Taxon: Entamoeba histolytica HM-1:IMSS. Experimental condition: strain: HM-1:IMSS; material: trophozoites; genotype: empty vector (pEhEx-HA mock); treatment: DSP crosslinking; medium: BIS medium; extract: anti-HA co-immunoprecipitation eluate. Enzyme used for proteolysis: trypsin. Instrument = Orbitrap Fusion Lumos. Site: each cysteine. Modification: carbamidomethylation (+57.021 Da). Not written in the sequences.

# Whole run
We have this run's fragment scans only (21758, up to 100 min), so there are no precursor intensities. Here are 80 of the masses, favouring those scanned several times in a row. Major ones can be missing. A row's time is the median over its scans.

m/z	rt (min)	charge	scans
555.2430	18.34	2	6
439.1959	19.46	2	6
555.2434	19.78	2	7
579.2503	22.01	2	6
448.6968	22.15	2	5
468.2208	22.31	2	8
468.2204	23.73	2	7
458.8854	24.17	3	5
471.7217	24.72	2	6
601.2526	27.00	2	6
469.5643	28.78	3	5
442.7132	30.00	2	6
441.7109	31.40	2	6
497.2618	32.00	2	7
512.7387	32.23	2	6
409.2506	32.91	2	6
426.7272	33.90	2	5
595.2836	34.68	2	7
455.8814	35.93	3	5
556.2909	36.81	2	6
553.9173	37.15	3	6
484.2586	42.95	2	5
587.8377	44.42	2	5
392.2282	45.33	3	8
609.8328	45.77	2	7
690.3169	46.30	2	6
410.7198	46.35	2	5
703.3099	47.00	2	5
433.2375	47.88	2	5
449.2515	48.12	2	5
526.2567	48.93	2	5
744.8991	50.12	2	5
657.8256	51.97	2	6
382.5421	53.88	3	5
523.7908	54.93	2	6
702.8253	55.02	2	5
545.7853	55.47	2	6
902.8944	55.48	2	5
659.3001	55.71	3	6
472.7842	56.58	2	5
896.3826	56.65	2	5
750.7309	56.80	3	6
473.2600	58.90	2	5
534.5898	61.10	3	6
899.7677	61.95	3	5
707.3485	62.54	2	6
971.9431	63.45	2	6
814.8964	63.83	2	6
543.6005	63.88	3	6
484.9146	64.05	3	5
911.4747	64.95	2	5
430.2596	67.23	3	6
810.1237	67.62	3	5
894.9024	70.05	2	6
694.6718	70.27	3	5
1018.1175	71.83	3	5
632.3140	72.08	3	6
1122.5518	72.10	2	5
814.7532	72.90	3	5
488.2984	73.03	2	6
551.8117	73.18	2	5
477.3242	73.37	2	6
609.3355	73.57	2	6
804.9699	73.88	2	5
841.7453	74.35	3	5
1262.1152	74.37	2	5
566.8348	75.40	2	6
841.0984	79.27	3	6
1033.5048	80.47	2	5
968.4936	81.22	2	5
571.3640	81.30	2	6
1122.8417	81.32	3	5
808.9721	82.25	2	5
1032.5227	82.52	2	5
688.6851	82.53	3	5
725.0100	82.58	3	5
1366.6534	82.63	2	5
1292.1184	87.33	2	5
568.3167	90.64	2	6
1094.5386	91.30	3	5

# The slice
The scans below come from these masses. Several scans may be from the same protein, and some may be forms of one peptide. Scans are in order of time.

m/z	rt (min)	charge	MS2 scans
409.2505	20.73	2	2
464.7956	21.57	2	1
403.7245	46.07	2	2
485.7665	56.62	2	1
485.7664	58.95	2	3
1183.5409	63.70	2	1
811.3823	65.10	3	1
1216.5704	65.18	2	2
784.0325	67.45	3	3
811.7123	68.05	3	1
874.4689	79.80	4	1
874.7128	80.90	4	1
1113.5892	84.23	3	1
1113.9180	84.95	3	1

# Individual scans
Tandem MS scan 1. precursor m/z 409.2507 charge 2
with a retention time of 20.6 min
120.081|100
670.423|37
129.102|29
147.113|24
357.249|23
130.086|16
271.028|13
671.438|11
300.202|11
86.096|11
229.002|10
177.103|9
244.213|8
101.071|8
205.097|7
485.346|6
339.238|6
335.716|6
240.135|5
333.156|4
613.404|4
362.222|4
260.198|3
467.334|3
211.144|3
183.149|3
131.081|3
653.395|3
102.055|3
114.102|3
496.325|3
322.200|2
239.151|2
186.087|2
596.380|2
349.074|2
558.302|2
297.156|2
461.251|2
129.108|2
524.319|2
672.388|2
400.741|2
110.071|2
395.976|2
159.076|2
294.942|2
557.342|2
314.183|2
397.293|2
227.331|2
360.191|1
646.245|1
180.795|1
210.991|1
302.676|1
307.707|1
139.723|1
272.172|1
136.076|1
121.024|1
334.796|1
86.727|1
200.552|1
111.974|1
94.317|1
Ions assigned: Imm-F (120.081) | y6 (670.423) | y1-H2O (129.102) | y1 (147.113) | y3 (357.249) | y1-NH3 (130.086) | Imm-L/I (86.096) | a2 (177.103) | Imm-Q (101.071) | b2 (205.097) | y4 (485.346) | y3-H2O (339.238) | y6++ (335.716) | b3 (333.156) | y5 (613.404) | y2 (260.198) | y4-H2O (467.334) | internal PI (211.144) | internal PI-CO (183.149) | y6-NH3 (653.395) | internal GQ (186.087) | y5-NH3 (596.380) | b5 (558.302) | b4 (461.251) | parent-NH3++ (400.741) | internal GQK (314.183)
Potential peptides: {"FGQKPIK": "99%"}
Protein: pyruvate dehydrogenase (NADP(+)) (EHI_051060, C4LTX6)

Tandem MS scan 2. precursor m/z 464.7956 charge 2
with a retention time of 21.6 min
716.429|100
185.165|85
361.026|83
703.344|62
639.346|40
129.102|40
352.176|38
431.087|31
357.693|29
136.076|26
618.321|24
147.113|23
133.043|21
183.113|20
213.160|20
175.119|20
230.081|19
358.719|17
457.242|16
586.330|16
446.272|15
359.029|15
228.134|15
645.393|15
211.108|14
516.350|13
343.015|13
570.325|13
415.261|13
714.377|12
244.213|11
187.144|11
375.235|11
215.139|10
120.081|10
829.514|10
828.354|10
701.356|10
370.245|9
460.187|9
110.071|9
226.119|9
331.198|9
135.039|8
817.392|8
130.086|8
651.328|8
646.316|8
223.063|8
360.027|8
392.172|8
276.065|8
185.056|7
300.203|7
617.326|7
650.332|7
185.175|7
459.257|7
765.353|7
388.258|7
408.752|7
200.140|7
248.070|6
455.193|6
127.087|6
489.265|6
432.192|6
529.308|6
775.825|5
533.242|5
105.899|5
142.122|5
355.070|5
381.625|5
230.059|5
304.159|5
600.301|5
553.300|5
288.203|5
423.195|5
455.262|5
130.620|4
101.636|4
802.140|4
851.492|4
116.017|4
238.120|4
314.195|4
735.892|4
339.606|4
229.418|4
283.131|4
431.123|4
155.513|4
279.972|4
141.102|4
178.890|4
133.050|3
Ions assigned: y6 (716.429) | a2 (185.165) | y1-H2O (129.102) | y1 (147.113) | b2 (213.160) | y6++ (358.719) | internal AEKQ (457.242) | y5 (645.393) | y4 (516.350) | y7++ (415.261) | y7 (829.514) | y3-H2O (370.245) | y1-NH3 (130.086) | y3 (388.258) | y5-H2O++ (314.195)
Potential peptides: {"VIAEKQIK": "99%"}
Protein: pyruvate dehydrogenase (NADP(+)) (EHI_051060, C4LTX6)
Likely also present: CDGM[+15.9949]ASLR, 2+, precursor 463.20. Ions: y1 (175.119) | b2 (276.065) | y2 (288.203) | y3 (375.235) | y4 (446.272) | y6 (650.332) | y7 (765.353)

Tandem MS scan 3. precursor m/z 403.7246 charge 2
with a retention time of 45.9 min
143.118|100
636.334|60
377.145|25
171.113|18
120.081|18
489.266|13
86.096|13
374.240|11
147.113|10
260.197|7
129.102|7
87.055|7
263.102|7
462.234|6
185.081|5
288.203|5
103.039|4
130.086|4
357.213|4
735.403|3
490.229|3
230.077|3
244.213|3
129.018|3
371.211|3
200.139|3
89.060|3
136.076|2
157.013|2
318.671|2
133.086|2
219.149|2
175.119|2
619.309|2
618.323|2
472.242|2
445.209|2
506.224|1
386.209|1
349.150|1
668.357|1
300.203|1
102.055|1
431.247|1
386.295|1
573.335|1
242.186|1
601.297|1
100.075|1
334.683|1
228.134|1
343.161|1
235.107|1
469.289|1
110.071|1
Ions assigned: a2 (143.118) | y5 (636.334) | internal FDN (377.145) | b2 (171.113) | Imm-F (120.081) | y4 (489.266) | Imm-L/I (86.096) | y3 (374.240) | y1 (147.113) | y2 (260.197) | y1-H2O (129.102) | Imm-N (87.055) | internal FD (263.102) | y1-NH3 (130.086) | y3-NH3 (357.213) | y6 (735.403) | internal FDNL (490.229) | internal DN (230.077) | internal NL-CO (200.139) | y5++ (318.671) | y5-NH3 (619.309) | y5-H2O (618.323) | y4-NH3 (472.242) | y2-H2O (242.186) | internal NL (228.134) | internal DNL (343.161) | internal FD-CO (235.107)
Potential peptides: {"AVFDNLK": "99%"}
Protein: pyruvate dehydrogenase (NADP(+)) (EHI_051060, C4LTX6)

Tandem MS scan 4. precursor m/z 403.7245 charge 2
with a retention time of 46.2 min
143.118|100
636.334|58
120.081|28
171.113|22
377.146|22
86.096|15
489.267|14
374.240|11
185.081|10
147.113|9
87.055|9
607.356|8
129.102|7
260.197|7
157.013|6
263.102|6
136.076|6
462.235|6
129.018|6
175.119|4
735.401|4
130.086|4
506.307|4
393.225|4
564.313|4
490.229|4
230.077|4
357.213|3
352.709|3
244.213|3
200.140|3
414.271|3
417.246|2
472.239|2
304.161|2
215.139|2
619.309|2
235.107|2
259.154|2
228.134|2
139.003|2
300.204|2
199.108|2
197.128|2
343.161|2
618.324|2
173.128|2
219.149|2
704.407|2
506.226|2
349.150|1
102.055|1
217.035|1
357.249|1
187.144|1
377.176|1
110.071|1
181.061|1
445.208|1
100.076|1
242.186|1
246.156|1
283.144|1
Same precursor as scan 3 and at about the same time. Shared peaks include scan 3's b2, y1, y2, y3, y4, y5 and y6.
Ions assigned: a2 (143.118) | y5 (636.334) | Imm-F (120.081) | b2 (171.113) | internal FDN (377.146) | Imm-L/I (86.096) | y4 (489.267) | y3 (374.240) | y1 (147.113) | Imm-N (87.055) | y1-H2O (129.102) | y2 (260.197) | internal FD (263.102) | y6 (735.401) | y1-NH3 (130.086) | internal FDNL (490.229) | internal DN (230.077) | y3-NH3 (357.213) | internal NL-CO (200.140) | y4-NH3 (472.239) | y5-NH3 (619.309) | internal FD-CO (235.107) | internal NL (228.134) | internal DNL (343.161) | y5-H2O (618.324) | y2-H2O (242.186)
Potential peptides: {"AVFDNLK": "99%"}
Protein: pyruvate dehydrogenase (NADP(+)) (EHI_051060, C4LTX6)

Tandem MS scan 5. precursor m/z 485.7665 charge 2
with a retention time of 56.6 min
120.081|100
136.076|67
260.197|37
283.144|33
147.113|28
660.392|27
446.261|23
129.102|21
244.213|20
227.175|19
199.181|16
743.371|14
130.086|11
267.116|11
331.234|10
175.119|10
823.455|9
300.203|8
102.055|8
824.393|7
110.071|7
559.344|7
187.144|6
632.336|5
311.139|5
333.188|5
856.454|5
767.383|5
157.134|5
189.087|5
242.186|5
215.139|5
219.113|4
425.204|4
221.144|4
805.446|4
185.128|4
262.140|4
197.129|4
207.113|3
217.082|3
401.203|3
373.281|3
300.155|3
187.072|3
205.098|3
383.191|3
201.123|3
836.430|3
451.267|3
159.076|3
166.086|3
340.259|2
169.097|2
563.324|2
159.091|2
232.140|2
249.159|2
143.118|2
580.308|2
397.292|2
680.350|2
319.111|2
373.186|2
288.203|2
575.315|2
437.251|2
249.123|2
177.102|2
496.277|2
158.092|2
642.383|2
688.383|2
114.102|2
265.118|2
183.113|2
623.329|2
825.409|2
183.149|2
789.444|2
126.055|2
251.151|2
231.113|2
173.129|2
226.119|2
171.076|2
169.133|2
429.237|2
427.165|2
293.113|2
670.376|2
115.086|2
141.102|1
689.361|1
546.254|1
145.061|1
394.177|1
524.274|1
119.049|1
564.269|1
Ions assigned: Imm-F (120.081) | Imm-Y (136.076) | y2 (260.197) | a2 (283.144) | y1 (147.113) | y6 (660.392) | y4 (446.261) | y1-H2O (129.102) | y1-NH3 (130.086) | y3 (331.234) | y7 (823.455) | y5 (559.344) | internal TI-CO (187.144) | b2 (311.139) | internal AI-CO (157.134) | y2-H2O (242.186) | internal TI (215.139) | y7-H2O (805.446) | internal AI (185.128) | internal TI-H2O (197.129) | internal TIDA (401.203) | internal IDA (300.155) | internal DA (187.072) | internal DA-CO (159.076) | y6-H2O (642.383) | internal YT (265.118) | y4-NH3 (429.237) | b3-H2O (394.177)
Potential peptides: {"FYTIDAIK": "99%"}
Protein: pyruvate dehydrogenase (NADP(+)) (EHI_051060, C4LTX6)

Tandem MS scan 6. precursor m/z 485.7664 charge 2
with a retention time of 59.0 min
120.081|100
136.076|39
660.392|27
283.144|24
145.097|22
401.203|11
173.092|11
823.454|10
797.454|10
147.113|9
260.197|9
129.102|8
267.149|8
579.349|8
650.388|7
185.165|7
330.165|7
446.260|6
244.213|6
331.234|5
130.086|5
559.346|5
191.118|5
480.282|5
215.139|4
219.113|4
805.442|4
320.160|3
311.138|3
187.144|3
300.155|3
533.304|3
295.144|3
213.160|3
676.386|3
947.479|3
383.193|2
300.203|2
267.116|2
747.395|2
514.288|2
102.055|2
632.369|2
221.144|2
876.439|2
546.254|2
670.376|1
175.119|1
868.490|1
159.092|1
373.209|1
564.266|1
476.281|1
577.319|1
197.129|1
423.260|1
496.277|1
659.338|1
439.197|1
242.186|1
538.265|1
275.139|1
Same precursor as scan 5, but 2 min later. Shared peaks include that scan's b2, y1, y2, y3, y4, y5, y6 and y7.
Ions assigned: Imm-F (120.081) | Imm-Y (136.076) | y6 (660.392) | a2 (283.144) | internal TIDA (401.203) | y7 (823.454) | y1 (147.113) | y2 (260.197) | y1-H2O (129.102) | internal TID (330.165) | y4 (446.260) | y3 (331.234) | y1-NH3 (130.086) | y5 (559.346) | internal TI (215.139) | y7-H2O (805.442) | b2 (311.138) | internal TI-CO (187.144) | internal IDA (300.155) | internal TI-H2O (197.129) | y2-H2O (242.186)
Potential peptides: {"FYTIDAIK": "99%"}
Protein: pyruvate dehydrogenase (NADP(+)) (EHI_051060, C4LTX6)

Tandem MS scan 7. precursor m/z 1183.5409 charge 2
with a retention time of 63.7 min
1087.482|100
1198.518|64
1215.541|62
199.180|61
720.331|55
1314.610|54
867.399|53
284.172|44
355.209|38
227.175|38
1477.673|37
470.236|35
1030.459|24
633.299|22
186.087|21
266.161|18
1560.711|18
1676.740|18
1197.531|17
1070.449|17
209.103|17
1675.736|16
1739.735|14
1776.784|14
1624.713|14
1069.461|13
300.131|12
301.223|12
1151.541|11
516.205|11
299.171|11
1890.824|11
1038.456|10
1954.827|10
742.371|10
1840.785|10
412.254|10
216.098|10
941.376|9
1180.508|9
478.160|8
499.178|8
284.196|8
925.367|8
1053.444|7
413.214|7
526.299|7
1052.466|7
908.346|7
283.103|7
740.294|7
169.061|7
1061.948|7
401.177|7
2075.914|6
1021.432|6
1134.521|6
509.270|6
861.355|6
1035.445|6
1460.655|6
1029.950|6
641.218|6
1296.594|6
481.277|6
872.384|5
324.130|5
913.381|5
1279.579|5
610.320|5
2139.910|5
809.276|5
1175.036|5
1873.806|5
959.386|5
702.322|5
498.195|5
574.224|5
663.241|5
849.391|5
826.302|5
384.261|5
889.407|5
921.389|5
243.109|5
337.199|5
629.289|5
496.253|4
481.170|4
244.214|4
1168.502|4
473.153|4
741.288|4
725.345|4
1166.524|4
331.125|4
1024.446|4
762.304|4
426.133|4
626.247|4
Ions assigned: y9 (1087.482) | y10-NH3 (1198.518) | y10 (1215.541) | a2 (199.180) | y6 (720.331) | y11 (1314.610) | y7 (867.399) | y2 (284.172) | y3 (355.209) | b2 (227.175) | y12 (1477.673) | y4 (470.236) | y8 (1030.459) | y5 (633.299) | internal GQ (186.087) | y2-H2O (266.161) | y13-CH4SO (1560.711) | y14-CH4SO M+1 (1676.740) | y10-H2O (1197.531) | y18++ (1070.449) | internal AH (209.103) | y14-CH4SO (1675.736) | y14 (1739.735) | y15-CH4SO (1776.784) | y13 (1624.713) | internal GQN (300.131) | b10 (1151.541) | internal IGQ (299.171) | y16-CH4SO (1890.824) | y18-CH4SO++ (1038.456) | y16 (1954.827) | b7 (742.371) | y15 (1840.785) | b4 (412.254) | internal NT (216.098) | internal NTDM[+15.9949] (478.160) | b3 (284.196) | internal IGQN (413.214) | b5 (526.299) | b9 (1052.466) | y18-NH3++ (1061.948) | internal GQNT (401.177) | y18-CH4SO (2075.914) | b10-NH3 (1134.521) | b5-NH3 (509.270) | b9-NH3 (1035.445) | y12-NH3 (1460.655) | y11-H2O (1296.594) | b8-NH3 (872.384) | internal DAH (324.130) | b6-NH3 (610.320) | y18 (2139.910) | parent-NH3++ (1175.036) | y6-H2O (702.322) | y7-H2O (849.391) | a4 (384.261) | b8 (889.407) | internal QN (243.109) | y3-H2O (337.199) | b7-NH3 (725.345) | internal NTD (331.125) | internal DM[+15.9949]Y (426.133)
Potential peptides: {"IIGQNTDM[+15.9949]YVQGYFSYDAHK": "99%"}
Protein: pyruvate dehydrogenase (NADP(+)) (EHI_051060, C4LTX6)

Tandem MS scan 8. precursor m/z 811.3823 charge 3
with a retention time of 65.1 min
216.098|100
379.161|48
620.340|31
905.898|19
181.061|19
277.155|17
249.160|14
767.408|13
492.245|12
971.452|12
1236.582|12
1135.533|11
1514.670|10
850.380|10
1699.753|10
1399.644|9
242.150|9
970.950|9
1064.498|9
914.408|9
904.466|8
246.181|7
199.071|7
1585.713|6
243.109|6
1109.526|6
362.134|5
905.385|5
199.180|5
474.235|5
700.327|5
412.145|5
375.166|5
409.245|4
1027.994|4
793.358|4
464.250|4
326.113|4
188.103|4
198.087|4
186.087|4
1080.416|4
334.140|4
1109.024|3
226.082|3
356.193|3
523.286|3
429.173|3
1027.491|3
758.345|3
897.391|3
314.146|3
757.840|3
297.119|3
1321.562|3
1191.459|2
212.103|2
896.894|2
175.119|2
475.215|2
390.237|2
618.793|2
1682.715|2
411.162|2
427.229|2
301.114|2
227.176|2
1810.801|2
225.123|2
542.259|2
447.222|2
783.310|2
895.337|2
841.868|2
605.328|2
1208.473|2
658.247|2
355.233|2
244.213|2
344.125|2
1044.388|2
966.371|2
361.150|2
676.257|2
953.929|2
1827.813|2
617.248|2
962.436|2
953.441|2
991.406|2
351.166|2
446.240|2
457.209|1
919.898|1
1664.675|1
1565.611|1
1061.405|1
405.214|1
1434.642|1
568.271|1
Ions assigned: b2 (216.098) | b3 (379.161) | y5 (620.340) | y15-NH3++ (905.898) | internal YL (277.155) | internal YL-CO (249.160) | y6 (767.408) | b4 (492.245) | y16++ M+1 (971.452) | y10 (1236.582) | y9 (1135.533) | y12 (1514.670) | y14++ (850.380) | y14 (1699.753) | y11 (1399.644) | internal IQ (242.150) | y16++ (970.950) | y8 (1064.498) | y15++ (914.408) | y7 (904.466) | y2 (246.181) | b2-NH3 (199.071) | y13 (1585.713) | internal QN (243.109) | y18++ M+1 (1109.526) | b3-NH3 (362.134) | internal LI-CO (199.180) | b4-H2O (474.235) | y11++ (700.327) | internal PNY (375.166) | y3 (409.245) | y17++ M+1 (1027.994) | y13++ (793.358) | a4 (464.250) | a2 (188.103) | b2-H2O (198.087) | internal NA (186.087) | y18++ (1109.024) | internal IQN (356.193) | y4 (523.286) | internal QNAD (429.173) | y17++ (1027.491) | y12++ M+1 (758.345) | internal QNA (314.146) | y12++ (757.840) | internal PN (212.103) | b4-NH3 (475.215) | internal YLI (390.237) | y10++ (618.793) | y14-NH3 (1682.715) | internal IQNA (427.229) | internal NAD (301.114) | internal LI (227.176) | y14-NH3++ (841.868) | b5 (605.328) | internal LIQ (355.233) | b3-H2O (361.150) | y15 (1827.813) | y16-NH3++ (962.436) | a3 (351.166) | internal QYL (405.214) | y9++ (568.271)
Potential peptides: {"SQYLIQNADYTACHFPNYVK": "99%"}
Protein: pyruvate dehydrogenase (NADP(+)) (EHI_051060, C4LTX6)

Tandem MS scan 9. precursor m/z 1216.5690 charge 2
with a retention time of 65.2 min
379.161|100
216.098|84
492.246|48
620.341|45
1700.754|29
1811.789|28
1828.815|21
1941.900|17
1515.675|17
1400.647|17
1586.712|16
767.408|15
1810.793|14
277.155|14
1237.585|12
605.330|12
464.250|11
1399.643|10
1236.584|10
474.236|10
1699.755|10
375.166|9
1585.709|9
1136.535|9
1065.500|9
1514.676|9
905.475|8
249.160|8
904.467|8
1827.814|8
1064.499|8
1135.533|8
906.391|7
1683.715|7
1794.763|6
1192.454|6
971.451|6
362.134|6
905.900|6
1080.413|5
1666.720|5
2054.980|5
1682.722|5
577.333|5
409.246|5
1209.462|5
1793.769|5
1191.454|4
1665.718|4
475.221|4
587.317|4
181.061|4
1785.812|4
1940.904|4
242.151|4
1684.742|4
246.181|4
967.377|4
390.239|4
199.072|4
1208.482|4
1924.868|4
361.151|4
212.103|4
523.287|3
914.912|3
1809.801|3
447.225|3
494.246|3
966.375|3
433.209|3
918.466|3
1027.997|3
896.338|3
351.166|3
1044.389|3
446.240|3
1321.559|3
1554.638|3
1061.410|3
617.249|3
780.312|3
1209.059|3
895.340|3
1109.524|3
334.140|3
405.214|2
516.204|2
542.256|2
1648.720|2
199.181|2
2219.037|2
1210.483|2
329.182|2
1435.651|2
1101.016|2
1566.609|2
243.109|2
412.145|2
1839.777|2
The same neutral mass as scan 8, at another charge and at about the same time. The peaks in common include scan 8's y8, y9, y10, y11, y12, y13, y14 and y15.
Ions assigned: b3 (379.161) | b2 (216.098) | b4 (492.246) | y5 (620.341) | y15-NH3 M+1 (1811.789) | y11 M+1 (1400.647) | y13 M+1 (1586.712) | y6 (767.408) | y15-NH3 (1810.793) | internal YL (277.155) | y10 M+1 (1237.585) | b5 (605.330) | a4 (464.250) | y11 (1399.643) | y10 (1236.584) | b4-H2O (474.236) | y14 (1699.755) | internal PNY (375.166) | y13 (1585.709) | y9 M+1 (1136.535) | y8 M+1 (1065.500) | y12 (1514.676) | y7 M+1 (905.475) | internal YL-CO (249.160) | y7 (904.467) | y15 (1827.814) | y8 (1064.499) | y9 (1135.533) | y14-NH3 M+1 (1683.715) | b3-NH3 (362.134) | y15-NH3++ (905.900) | b14 M+1 (1666.720) | y14-NH3 (1682.722) | a5 (577.333) | y3 (409.246) | b14 (1665.718) | b4-NH3 (475.221) | b5-H2O (587.317) | y16 (1940.904) | internal IQ (242.151) | y2 (246.181) | internal YLI (390.239) | b2-NH3 (199.072) | b3-H2O (361.151) | internal PN (212.103) | y4 (523.287) | y15-H2O (1809.801) | b8 (918.466) | a3 (351.166) | internal QYL (405.214) | internal ACHF (516.204) | b14-NH3 (1648.720) | internal QN (243.109)
Potential peptides: {"SQYLIQNADYTACHFPNYVK": "99%"}
Protein: pyruvate dehydrogenase (NADP(+)) (EHI_051060, C4LTX6)

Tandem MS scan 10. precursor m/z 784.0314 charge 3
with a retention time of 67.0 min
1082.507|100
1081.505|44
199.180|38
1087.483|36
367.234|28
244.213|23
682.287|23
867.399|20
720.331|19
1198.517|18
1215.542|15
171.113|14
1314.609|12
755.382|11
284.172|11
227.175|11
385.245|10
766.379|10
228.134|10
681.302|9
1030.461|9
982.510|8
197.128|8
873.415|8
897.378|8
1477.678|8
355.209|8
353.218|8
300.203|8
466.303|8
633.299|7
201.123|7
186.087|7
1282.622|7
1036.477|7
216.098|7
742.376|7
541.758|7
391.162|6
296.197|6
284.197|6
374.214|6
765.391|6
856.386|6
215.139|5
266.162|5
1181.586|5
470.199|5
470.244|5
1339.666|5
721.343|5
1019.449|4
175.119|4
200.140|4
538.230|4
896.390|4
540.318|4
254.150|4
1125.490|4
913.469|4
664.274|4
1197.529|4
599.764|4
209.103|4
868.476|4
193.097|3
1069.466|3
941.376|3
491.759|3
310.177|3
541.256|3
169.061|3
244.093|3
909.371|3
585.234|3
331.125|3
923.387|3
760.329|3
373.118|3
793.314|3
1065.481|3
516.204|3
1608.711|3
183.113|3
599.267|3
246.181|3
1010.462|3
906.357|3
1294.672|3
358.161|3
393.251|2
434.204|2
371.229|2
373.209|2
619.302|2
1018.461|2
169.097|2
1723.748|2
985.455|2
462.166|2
Against scan 7, this peptide measures about 15.99 Da lighter. Shared peaks include scan 7's y5, y6, y7, y8, y9, y10, y11 and y12. Moved by the same mass: scan 7's b8 to 873.415, b9 to 1036.477, y13 to 1608.711, y14 to 1723.748.
Ions assigned: a2 (199.180) | y9 (1087.483) | y7 (867.399) | y6 (720.331) | y10-NH3 (1198.517) | y10 (1215.542) | y11 (1314.609) | y2 (284.172) | b2 (227.175) | y8 (1030.461) | b8 (873.415) | y12 (1477.678) | y3 (355.209) | y5 (633.299) | b9 (1036.477) | b7 (742.376) | b3 (284.197) | b8-NH3 (856.386) | y2-H2O (266.162) | b9-NH3 (1019.449) | y10-H2O (1197.529) | y10-NH3++ (599.764) | y9-H2O (1069.466) | internal NTD (331.125) | y13 (1608.711) | y10-H2O++ (599.267) | y7++ (434.204) | b9-H2O (1018.461) | y14 (1723.748) | internal NTDM (462.166)
Potential peptides: {"IIGQNTDMYVQGYFSYDAHK": "99%"}
Protein: pyruvate dehydrogenase (NADP(+)) (EHI_051060, C4LTX6)

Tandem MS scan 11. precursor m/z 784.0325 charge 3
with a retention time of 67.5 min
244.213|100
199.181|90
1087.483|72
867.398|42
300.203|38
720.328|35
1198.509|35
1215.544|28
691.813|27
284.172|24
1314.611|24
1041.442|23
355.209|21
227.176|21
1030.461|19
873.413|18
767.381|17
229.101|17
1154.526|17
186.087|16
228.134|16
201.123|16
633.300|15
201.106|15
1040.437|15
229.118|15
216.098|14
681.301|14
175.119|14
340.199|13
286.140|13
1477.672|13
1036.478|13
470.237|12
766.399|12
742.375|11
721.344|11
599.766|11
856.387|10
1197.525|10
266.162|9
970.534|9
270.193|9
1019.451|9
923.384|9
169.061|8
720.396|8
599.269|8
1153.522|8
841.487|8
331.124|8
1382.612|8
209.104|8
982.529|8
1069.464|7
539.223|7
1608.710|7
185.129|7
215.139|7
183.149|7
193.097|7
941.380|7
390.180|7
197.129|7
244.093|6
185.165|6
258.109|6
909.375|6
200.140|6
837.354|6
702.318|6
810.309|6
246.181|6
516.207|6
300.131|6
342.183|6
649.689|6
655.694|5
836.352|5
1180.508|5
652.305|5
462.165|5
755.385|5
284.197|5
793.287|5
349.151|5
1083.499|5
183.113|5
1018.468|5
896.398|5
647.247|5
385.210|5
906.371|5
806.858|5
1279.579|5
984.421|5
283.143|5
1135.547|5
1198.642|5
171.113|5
The same precursor as scan 10 and at about the same time. Recurring here: that scan's y6, y7, y8, y9, y10, y11, y12 and y13.
Ions assigned: a2 (199.181) | y9 (1087.483) | y7 (867.398) | y6 (720.328) | y10-NH3 (1198.509) | y10 (1215.544) | y2 (284.172) | y11 (1314.611) | y3 (355.209) | b2 (227.176) | y8 (1030.461) | b8 (873.413) | internal GQ (186.087) | internal VQ (228.134) | y5 (633.300) | internal NT (216.098) | y12 (1477.672) | b9 (1036.478) | y4 (470.237) | b7 (742.375) | y10-NH3++ (599.766) | b8-NH3 (856.387) | y10-H2O (1197.525) | y2-H2O (266.162) | b9-NH3 (1019.451) | y10-H2O++ (599.269) | internal NTD (331.124) | internal AH (209.104) | y9-H2O (1069.464) | y13 (1608.710) | internal VQ-CO (200.140) | y6-H2O (702.318) | internal GQN (300.131) | internal NTDM (462.165) | b3 (284.197) | internal QGY (349.151) | b9-H2O (1018.468) | b10 (1135.547) | internal IG (171.113)
Potential peptides: {"IIGQNTDMYVQGYFSYDAHK": "99%"}
Protein: pyruvate dehydrogenase (NADP(+)) (EHI_051060, C4LTX6)

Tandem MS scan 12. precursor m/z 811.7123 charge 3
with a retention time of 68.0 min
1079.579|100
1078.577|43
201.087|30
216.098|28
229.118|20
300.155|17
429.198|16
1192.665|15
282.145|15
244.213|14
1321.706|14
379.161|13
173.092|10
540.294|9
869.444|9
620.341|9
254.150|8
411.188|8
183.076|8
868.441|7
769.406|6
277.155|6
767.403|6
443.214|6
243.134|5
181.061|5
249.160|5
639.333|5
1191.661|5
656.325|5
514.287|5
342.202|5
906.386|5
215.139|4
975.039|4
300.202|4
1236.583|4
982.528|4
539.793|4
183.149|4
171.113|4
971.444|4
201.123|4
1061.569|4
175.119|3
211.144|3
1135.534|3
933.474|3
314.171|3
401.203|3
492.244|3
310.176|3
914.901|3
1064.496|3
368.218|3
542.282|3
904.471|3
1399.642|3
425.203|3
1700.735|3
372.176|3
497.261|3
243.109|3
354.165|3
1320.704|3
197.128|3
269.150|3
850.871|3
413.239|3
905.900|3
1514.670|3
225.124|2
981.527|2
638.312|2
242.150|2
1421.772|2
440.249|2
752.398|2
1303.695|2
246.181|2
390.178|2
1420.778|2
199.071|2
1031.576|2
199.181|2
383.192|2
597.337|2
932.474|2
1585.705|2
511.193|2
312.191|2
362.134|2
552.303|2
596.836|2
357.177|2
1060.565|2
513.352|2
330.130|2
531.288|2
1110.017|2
Against scan 8, this peptide measures about 0.99 Da heavier. The peaks in common include scan 8's y6, y7, y8, y9, y10, y11, y12 and y13. Moved by the same mass, divided by the ion's charge: scan 8's y14 to 1700.735, y14++ to 850.871, y15++ to 914.901, y16++ to 971.444.
Ions assigned: b2 (216.098) | b3 (379.161) | y5 (620.341) | y6 (767.403) | y15-NH3++ (906.386) | y10 (1236.583) | y16++ (971.444) | y9 (1135.534) | b4 (492.244) | y15++ (914.901) | y8 (1064.496) | y7 (904.471) | y11 (1399.642) | y14 (1700.735) | y14++ (850.871) | y15-H2O++ (905.900) | y12 (1514.670) | y2 (246.181) | b2-NH3 (199.071) | y13 (1585.705) | b3-NH3 (362.134)
Potential peptides: {"SQYLIQN[+0.9840]ADYTACHFPNYVK": "98%"}
Protein: pyruvate dehydrogenase (NADP(+)) (EHI_051060, C4LTX6)

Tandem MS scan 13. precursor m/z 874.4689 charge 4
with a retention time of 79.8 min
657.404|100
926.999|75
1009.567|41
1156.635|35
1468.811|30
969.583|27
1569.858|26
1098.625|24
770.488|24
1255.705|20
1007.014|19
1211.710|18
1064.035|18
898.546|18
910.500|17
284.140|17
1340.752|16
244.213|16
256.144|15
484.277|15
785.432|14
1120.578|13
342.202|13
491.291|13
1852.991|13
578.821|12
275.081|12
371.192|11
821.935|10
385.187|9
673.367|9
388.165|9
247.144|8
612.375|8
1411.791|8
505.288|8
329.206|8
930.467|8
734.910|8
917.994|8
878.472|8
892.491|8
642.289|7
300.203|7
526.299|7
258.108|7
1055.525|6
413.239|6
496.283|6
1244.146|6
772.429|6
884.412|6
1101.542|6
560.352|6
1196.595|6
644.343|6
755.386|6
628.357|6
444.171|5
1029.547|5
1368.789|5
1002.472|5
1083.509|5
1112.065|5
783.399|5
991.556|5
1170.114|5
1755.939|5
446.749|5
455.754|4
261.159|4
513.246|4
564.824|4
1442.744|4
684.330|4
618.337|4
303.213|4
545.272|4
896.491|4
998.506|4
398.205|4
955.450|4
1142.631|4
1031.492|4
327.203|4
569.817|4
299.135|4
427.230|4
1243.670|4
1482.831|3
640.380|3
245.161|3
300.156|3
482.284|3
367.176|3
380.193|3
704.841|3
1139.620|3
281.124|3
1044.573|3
Ions assigned: y6 (657.404) | y17++ (926.999) | b10 (1009.567) | b11 (1156.635) | y14 (1468.811) | y9 (969.583) | y15 (1569.858) | y10 (1098.625) | y7 (770.488) | b12 (1255.705) | y18++ (1007.014) | y11 (1211.710) | y19++ (1064.035) | y8 (898.546) | b9 (910.500) | internal PW (284.140) | y12 (1340.752) | internal PW-CO (256.144) | b5 (484.277) | y15++ (785.432) | y20++ (1120.578) | b3 (342.202) | y17 (1852.991) | b11++ (578.821) | internal NC (275.081) | internal LDAA (371.192) | b15++ (821.935) | internal PWT (385.187) | internal LNC (388.165) | internal VF (247.144) | b6 (612.375) | y13 (1411.791) | b10++ (505.288) | y6++ (329.206) | y14++ (734.910) | y17-H2O++ (917.994) | y16++ (878.472) | b9-H2O (892.491) | internal PWTGAE (642.289) | internal DAA (258.108) | y19-NH3++ (1055.525) | b4 (413.239) | b10-H2O++ (496.283) | y5 (560.352) | internal PNSVFV (644.343) | b12++ (628.357) | internal CPW (444.171) | b13 (1368.789) | y20-NH3++ (1112.065) | b10-H2O (991.556) | y21++ (1170.114) | y16 (1755.939) | b9-H2O++ (446.749) | b9++ (455.754) | internal PWTGA (513.246) | y17+++ (618.337) | y2 (303.213) | internal PNSVF (545.272) | y18-NH3++ (998.506) | internal PNSV (398.205) | internal VLN (327.203) | b11-H2O++ (569.817) | internal PNS (299.135) | internal KPNS (427.230) | b14 (1482.831) | y6-NH3 (640.380) | internal LDA (300.156) | internal PWT-H2O (367.176) | internal PNS-H2O (281.124)
Potential peptides: {"LLDAAKPNSVFVLNCPWTGAELEAQLPGSLKR": "99%"}
Protein: pyruvate dehydrogenase (NADP(+)) (EHI_051060, C4LTX6)

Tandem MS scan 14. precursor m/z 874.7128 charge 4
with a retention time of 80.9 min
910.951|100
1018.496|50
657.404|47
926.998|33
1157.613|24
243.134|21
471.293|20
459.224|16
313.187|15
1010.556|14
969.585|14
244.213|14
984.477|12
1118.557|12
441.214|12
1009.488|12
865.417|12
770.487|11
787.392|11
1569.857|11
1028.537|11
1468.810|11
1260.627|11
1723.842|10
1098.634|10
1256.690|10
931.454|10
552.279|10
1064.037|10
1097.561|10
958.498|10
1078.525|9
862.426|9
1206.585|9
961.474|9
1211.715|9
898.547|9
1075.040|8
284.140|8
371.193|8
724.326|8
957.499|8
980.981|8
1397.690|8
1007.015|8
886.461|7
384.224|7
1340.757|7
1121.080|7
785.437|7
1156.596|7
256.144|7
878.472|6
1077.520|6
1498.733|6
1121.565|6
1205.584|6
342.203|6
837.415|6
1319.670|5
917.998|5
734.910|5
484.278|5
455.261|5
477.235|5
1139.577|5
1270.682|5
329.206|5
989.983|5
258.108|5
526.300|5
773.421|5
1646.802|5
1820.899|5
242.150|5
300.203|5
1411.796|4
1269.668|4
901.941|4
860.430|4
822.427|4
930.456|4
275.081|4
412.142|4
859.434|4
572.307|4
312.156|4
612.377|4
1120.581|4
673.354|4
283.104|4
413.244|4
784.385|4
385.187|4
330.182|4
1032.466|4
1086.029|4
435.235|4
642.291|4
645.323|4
Relative to scan 13, this peptide measures about 0.98 Da heavier. The peaks in common include that scan's y14++, y15, y15++, y16++, y17++, y18++, y19++ and y20++. Moved by the same mass, divided by the ion's charge: scan 13's b10 to 1010.556, b11 to 1157.613, b12 to 1256.690, b15++ to 822.427.
Ions assigned: y6 (657.404) | y17++ (926.998) | b11 (1157.613) | internal AQL (313.187) | b10 (1010.556) | y9 (969.585) | y7 (770.487) | y15 (1569.857) | y28+++ (1028.537) | y14 (1468.810) | y10 (1098.634) | b12 (1256.690) | y19++ (1064.037) | y11 (1211.715) | y8 (898.547) | internal LDAA (371.193) | y18++ (1007.015) | y12 (1340.757) | y20++ M+1 (1121.080) | y15++ (785.437) | y16++ (878.472) | b3 (342.203) | y17-H2O++ (917.998) | y14++ (734.910) | b5 (484.278) | y6++ (329.206) | internal DAA (258.108) | y13 (1411.796) | b15++ (822.427) | b6 (612.377) | y20++ (1120.581) | b4 (413.244) | internal PWT (385.187) | internal PWTGAE (642.291) | internal PN[+0.9840]SVFV (645.323)
Potential peptides: {"LLDAAKPN[+0.9840]SVFVLNCPWTGAELEAQLPGSLKR": "95%"}
Protein: pyruvate dehydrogenase (NADP(+)) (EHI_051060, C4LTX6)

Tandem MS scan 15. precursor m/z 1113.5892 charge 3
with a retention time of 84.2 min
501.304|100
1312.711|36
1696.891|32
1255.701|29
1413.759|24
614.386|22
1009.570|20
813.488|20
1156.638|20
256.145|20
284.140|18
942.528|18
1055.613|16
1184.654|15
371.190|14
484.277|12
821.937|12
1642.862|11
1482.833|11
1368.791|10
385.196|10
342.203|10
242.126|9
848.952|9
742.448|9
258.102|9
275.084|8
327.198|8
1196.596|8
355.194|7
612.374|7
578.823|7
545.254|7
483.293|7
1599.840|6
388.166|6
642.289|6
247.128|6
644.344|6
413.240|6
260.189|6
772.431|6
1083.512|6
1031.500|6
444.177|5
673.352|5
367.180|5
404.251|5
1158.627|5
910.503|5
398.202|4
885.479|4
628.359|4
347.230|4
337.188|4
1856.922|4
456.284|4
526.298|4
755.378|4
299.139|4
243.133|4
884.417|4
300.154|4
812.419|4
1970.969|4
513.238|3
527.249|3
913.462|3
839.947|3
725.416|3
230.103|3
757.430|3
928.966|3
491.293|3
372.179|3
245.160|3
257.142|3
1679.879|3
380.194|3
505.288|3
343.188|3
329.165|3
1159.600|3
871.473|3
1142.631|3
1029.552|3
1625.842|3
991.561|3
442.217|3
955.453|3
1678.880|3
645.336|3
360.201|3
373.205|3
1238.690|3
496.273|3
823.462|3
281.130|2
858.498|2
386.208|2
Compared with scan 13, the neutral mass is about 156.10 Da lighter. The peaks in common include that scan's b10++, b11, b11++, b12, b12++, b13, b14 and b15++. Moved by the same mass: that scan's y5 to 404.251 (y4 here), y6 to 501.304 (y5 here), y7 to 614.386 (y6 here), y8 to 742.448 (y7 here), y9 to 813.488 (y8 here).
Ions assigned: y5 (501.304) | y13 (1312.711) | y16 (1696.891) | b12 (1255.701) | y14 (1413.759) | y6 (614.386) | b10 (1009.570) | y8 (813.488) | b11 (1156.638) | internal PW-CO (256.145) | internal PW (284.140) | y9 (942.528) | y10 (1055.613) | y11 (1184.654) | b5 (484.277) | b15++ (821.937) | b15 (1642.862) | b14 (1482.833) | b13 (1368.791) | b3 (342.203) | y16++ (848.952) | y7 (742.448) | b6 (612.374) | b11++ (578.823) | y5-H2O (483.293) | y15 (1599.840) | internal LNC (388.166) | internal PWTGAE (642.289) | internal PNSVFV (644.344) | b4 (413.240) | y4 (404.251) | b9 (910.503) | internal PNSV (398.202) | b12++ (628.359) | y3 (347.230) | y17 (1856.922) | a5 (456.284) | internal EL (243.133) | internal LDA (300.154) | y18 (1970.969) | y16-H2O++ (839.947) | y7-NH3 (725.416) | y17++ (928.966) | internal ELE (372.179) | y16-NH3 (1679.879) | b10++ (505.288) | b15-NH3 (1625.842) | b10-H2O (991.561) | y16-H2O (1678.880) | b12-NH3 (1238.690) | b8 (823.462)
Potential peptides: {"LLDAAKPNSVFVLNCPWTGAELEAQLPGSLK": "99%"}
Protein: pyruvate dehydrogenase (NADP(+)) (EHI_051060, C4LTX6)

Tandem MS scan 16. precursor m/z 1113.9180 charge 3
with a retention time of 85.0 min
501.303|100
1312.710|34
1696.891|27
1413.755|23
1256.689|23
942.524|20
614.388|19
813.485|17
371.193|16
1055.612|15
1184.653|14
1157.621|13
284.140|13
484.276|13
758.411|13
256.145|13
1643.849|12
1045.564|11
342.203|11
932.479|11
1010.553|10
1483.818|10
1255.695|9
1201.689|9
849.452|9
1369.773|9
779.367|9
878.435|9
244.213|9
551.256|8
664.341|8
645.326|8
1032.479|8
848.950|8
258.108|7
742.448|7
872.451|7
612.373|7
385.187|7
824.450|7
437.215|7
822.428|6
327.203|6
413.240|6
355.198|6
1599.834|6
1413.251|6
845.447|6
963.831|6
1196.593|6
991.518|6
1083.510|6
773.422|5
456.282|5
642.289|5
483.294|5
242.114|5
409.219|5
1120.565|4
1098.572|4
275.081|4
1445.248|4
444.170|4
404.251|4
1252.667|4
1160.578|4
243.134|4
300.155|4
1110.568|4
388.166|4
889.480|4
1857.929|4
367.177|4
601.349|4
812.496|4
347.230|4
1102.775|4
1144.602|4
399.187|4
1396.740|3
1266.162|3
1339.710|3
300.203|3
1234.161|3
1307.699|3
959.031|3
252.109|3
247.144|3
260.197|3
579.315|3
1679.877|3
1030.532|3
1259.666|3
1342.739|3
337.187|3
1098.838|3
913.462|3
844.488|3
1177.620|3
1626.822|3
Relative to scan 15, this peptide measures about 0.99 Da heavier. Shared peaks include scan 15's y9, y10, y11, y13, y14, y15, y16 and y16++. Moved by the same mass, divided by the ion's charge: that scan's b8 to 824.450, b10 to 1010.553, b11 to 1157.621, b11++ to 579.315, b12 to 1256.689.
Ions assigned: y5 (501.303) | y13 (1312.710) | y16 (1696.891) | y14 (1413.755) | b12 (1256.689) | y9 (942.524) | y6 (614.388) | y8 (813.485) | internal LDAA (371.193) | y10 (1055.612) | y11 (1184.653) | b11 (1157.621) | internal PW (284.140) | b5 (484.276) | internal PW-CO (256.145) | b15 (1643.849) | b3 (342.203) | b10 (1010.553) | b14 (1483.818) | y12 (1255.695) | y16++ M+1 (849.452) | b13 (1369.773) | internal PN[+0.9840]SVFV (645.326) | y16++ (848.950) | internal DAA (258.108) | y7 (742.448) | b6 (612.373) | internal PWT (385.187) | b8 (824.450) | b15++ (822.428) | internal VLN (327.203) | b4 (413.240) | internal LPGS (355.198) | y15 (1599.834) | a5 (456.282) | internal PWTGAE (642.289) | y5-H2O (483.294) | internal PGS (242.114) | internal NC (275.081) | internal CPW (444.170) | y4 (404.251) | internal EL (243.134) | internal LDA (300.155) | internal LNC (388.166) | internal PWT-H2O (367.177) | y3 (347.230) | internal PN[+0.9840]SV (399.187) | y14-NH3 (1396.740) | internal VF (247.144) | y2 (260.197) | b11++ (579.315) | y16-NH3 (1679.877) | b15-NH3 (1626.822)
Potential peptides: {"LLDAAKPN[+0.9840]SVFVLNCPWTGAELEAQLPGSLK": "98%"}
Protein: pyruvate dehydrogenase (NADP(+)) (EHI_051060, C4LTX6)

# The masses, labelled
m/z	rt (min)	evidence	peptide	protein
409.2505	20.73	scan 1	FGQKPIK	pyruvate dehydrogenase (NADP(+)) (C4LTX6)
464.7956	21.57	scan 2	VIAEKQIK	pyruvate dehydrogenase (NADP(+)) (C4LTX6)
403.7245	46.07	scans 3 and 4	AVFDNLK	pyruvate dehydrogenase (NADP(+)) (C4LTX6)
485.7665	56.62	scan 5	FYTIDAIK	pyruvate dehydrogenase (NADP(+)) (C4LTX6)
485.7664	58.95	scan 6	FYTIDAIK	pyruvate dehydrogenase (NADP(+)) (C4LTX6)
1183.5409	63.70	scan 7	IIGQNTDM[+15.9949]YVQGYFSYDAHK	pyruvate dehydrogenase (NADP(+)) (C4LTX6)
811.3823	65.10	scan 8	SQYLIQNADYTACHFPNYVK	pyruvate dehydrogenase (NADP(+)) (C4LTX6)
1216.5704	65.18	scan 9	SQYLIQNADYTACHFPNYVK	pyruvate dehydrogenase (NADP(+)) (C4LTX6)
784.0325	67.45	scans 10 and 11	IIGQNTDMYVQGYFSYDAHK	pyruvate dehydrogenase (NADP(+)) (C4LTX6)
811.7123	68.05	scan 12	SQYLIQN[+0.9840]ADYTACHFPNYVK	pyruvate dehydrogenase (NADP(+)) (C4LTX6)
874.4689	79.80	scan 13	LLDAAKPNSVFVLNCPWTGAELEAQLPGSLKR	pyruvate dehydrogenase (NADP(+)) (C4LTX6)
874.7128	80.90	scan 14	LLDAAKPN[+0.9840]SVFVLNCPWTGAELEAQLPGSLKR	pyruvate dehydrogenase (NADP(+)) (C4LTX6)
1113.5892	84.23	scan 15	LLDAAKPNSVFVLNCPWTGAELEAQLPGSLK	pyruvate dehydrogenase (NADP(+)) (C4LTX6)
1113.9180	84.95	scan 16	LLDAAKPN[+0.9840]SVFVLNCPWTGAELEAQLPGSLK	pyruvate dehydrogenase (NADP(+)) (C4LTX6)

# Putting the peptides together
- Scans 1, 2, 3, 4, 5, 6, 7, 8, 9, 10, 11, 12, 13, 14, 15 and 16: 8 peptides of pyruvate dehydrogenase (NADP(+)) (EHI_051060, C4LTX6). These scans cover residues 372-378, 435-454, 465-491 and 495-542 of its 1162 residues.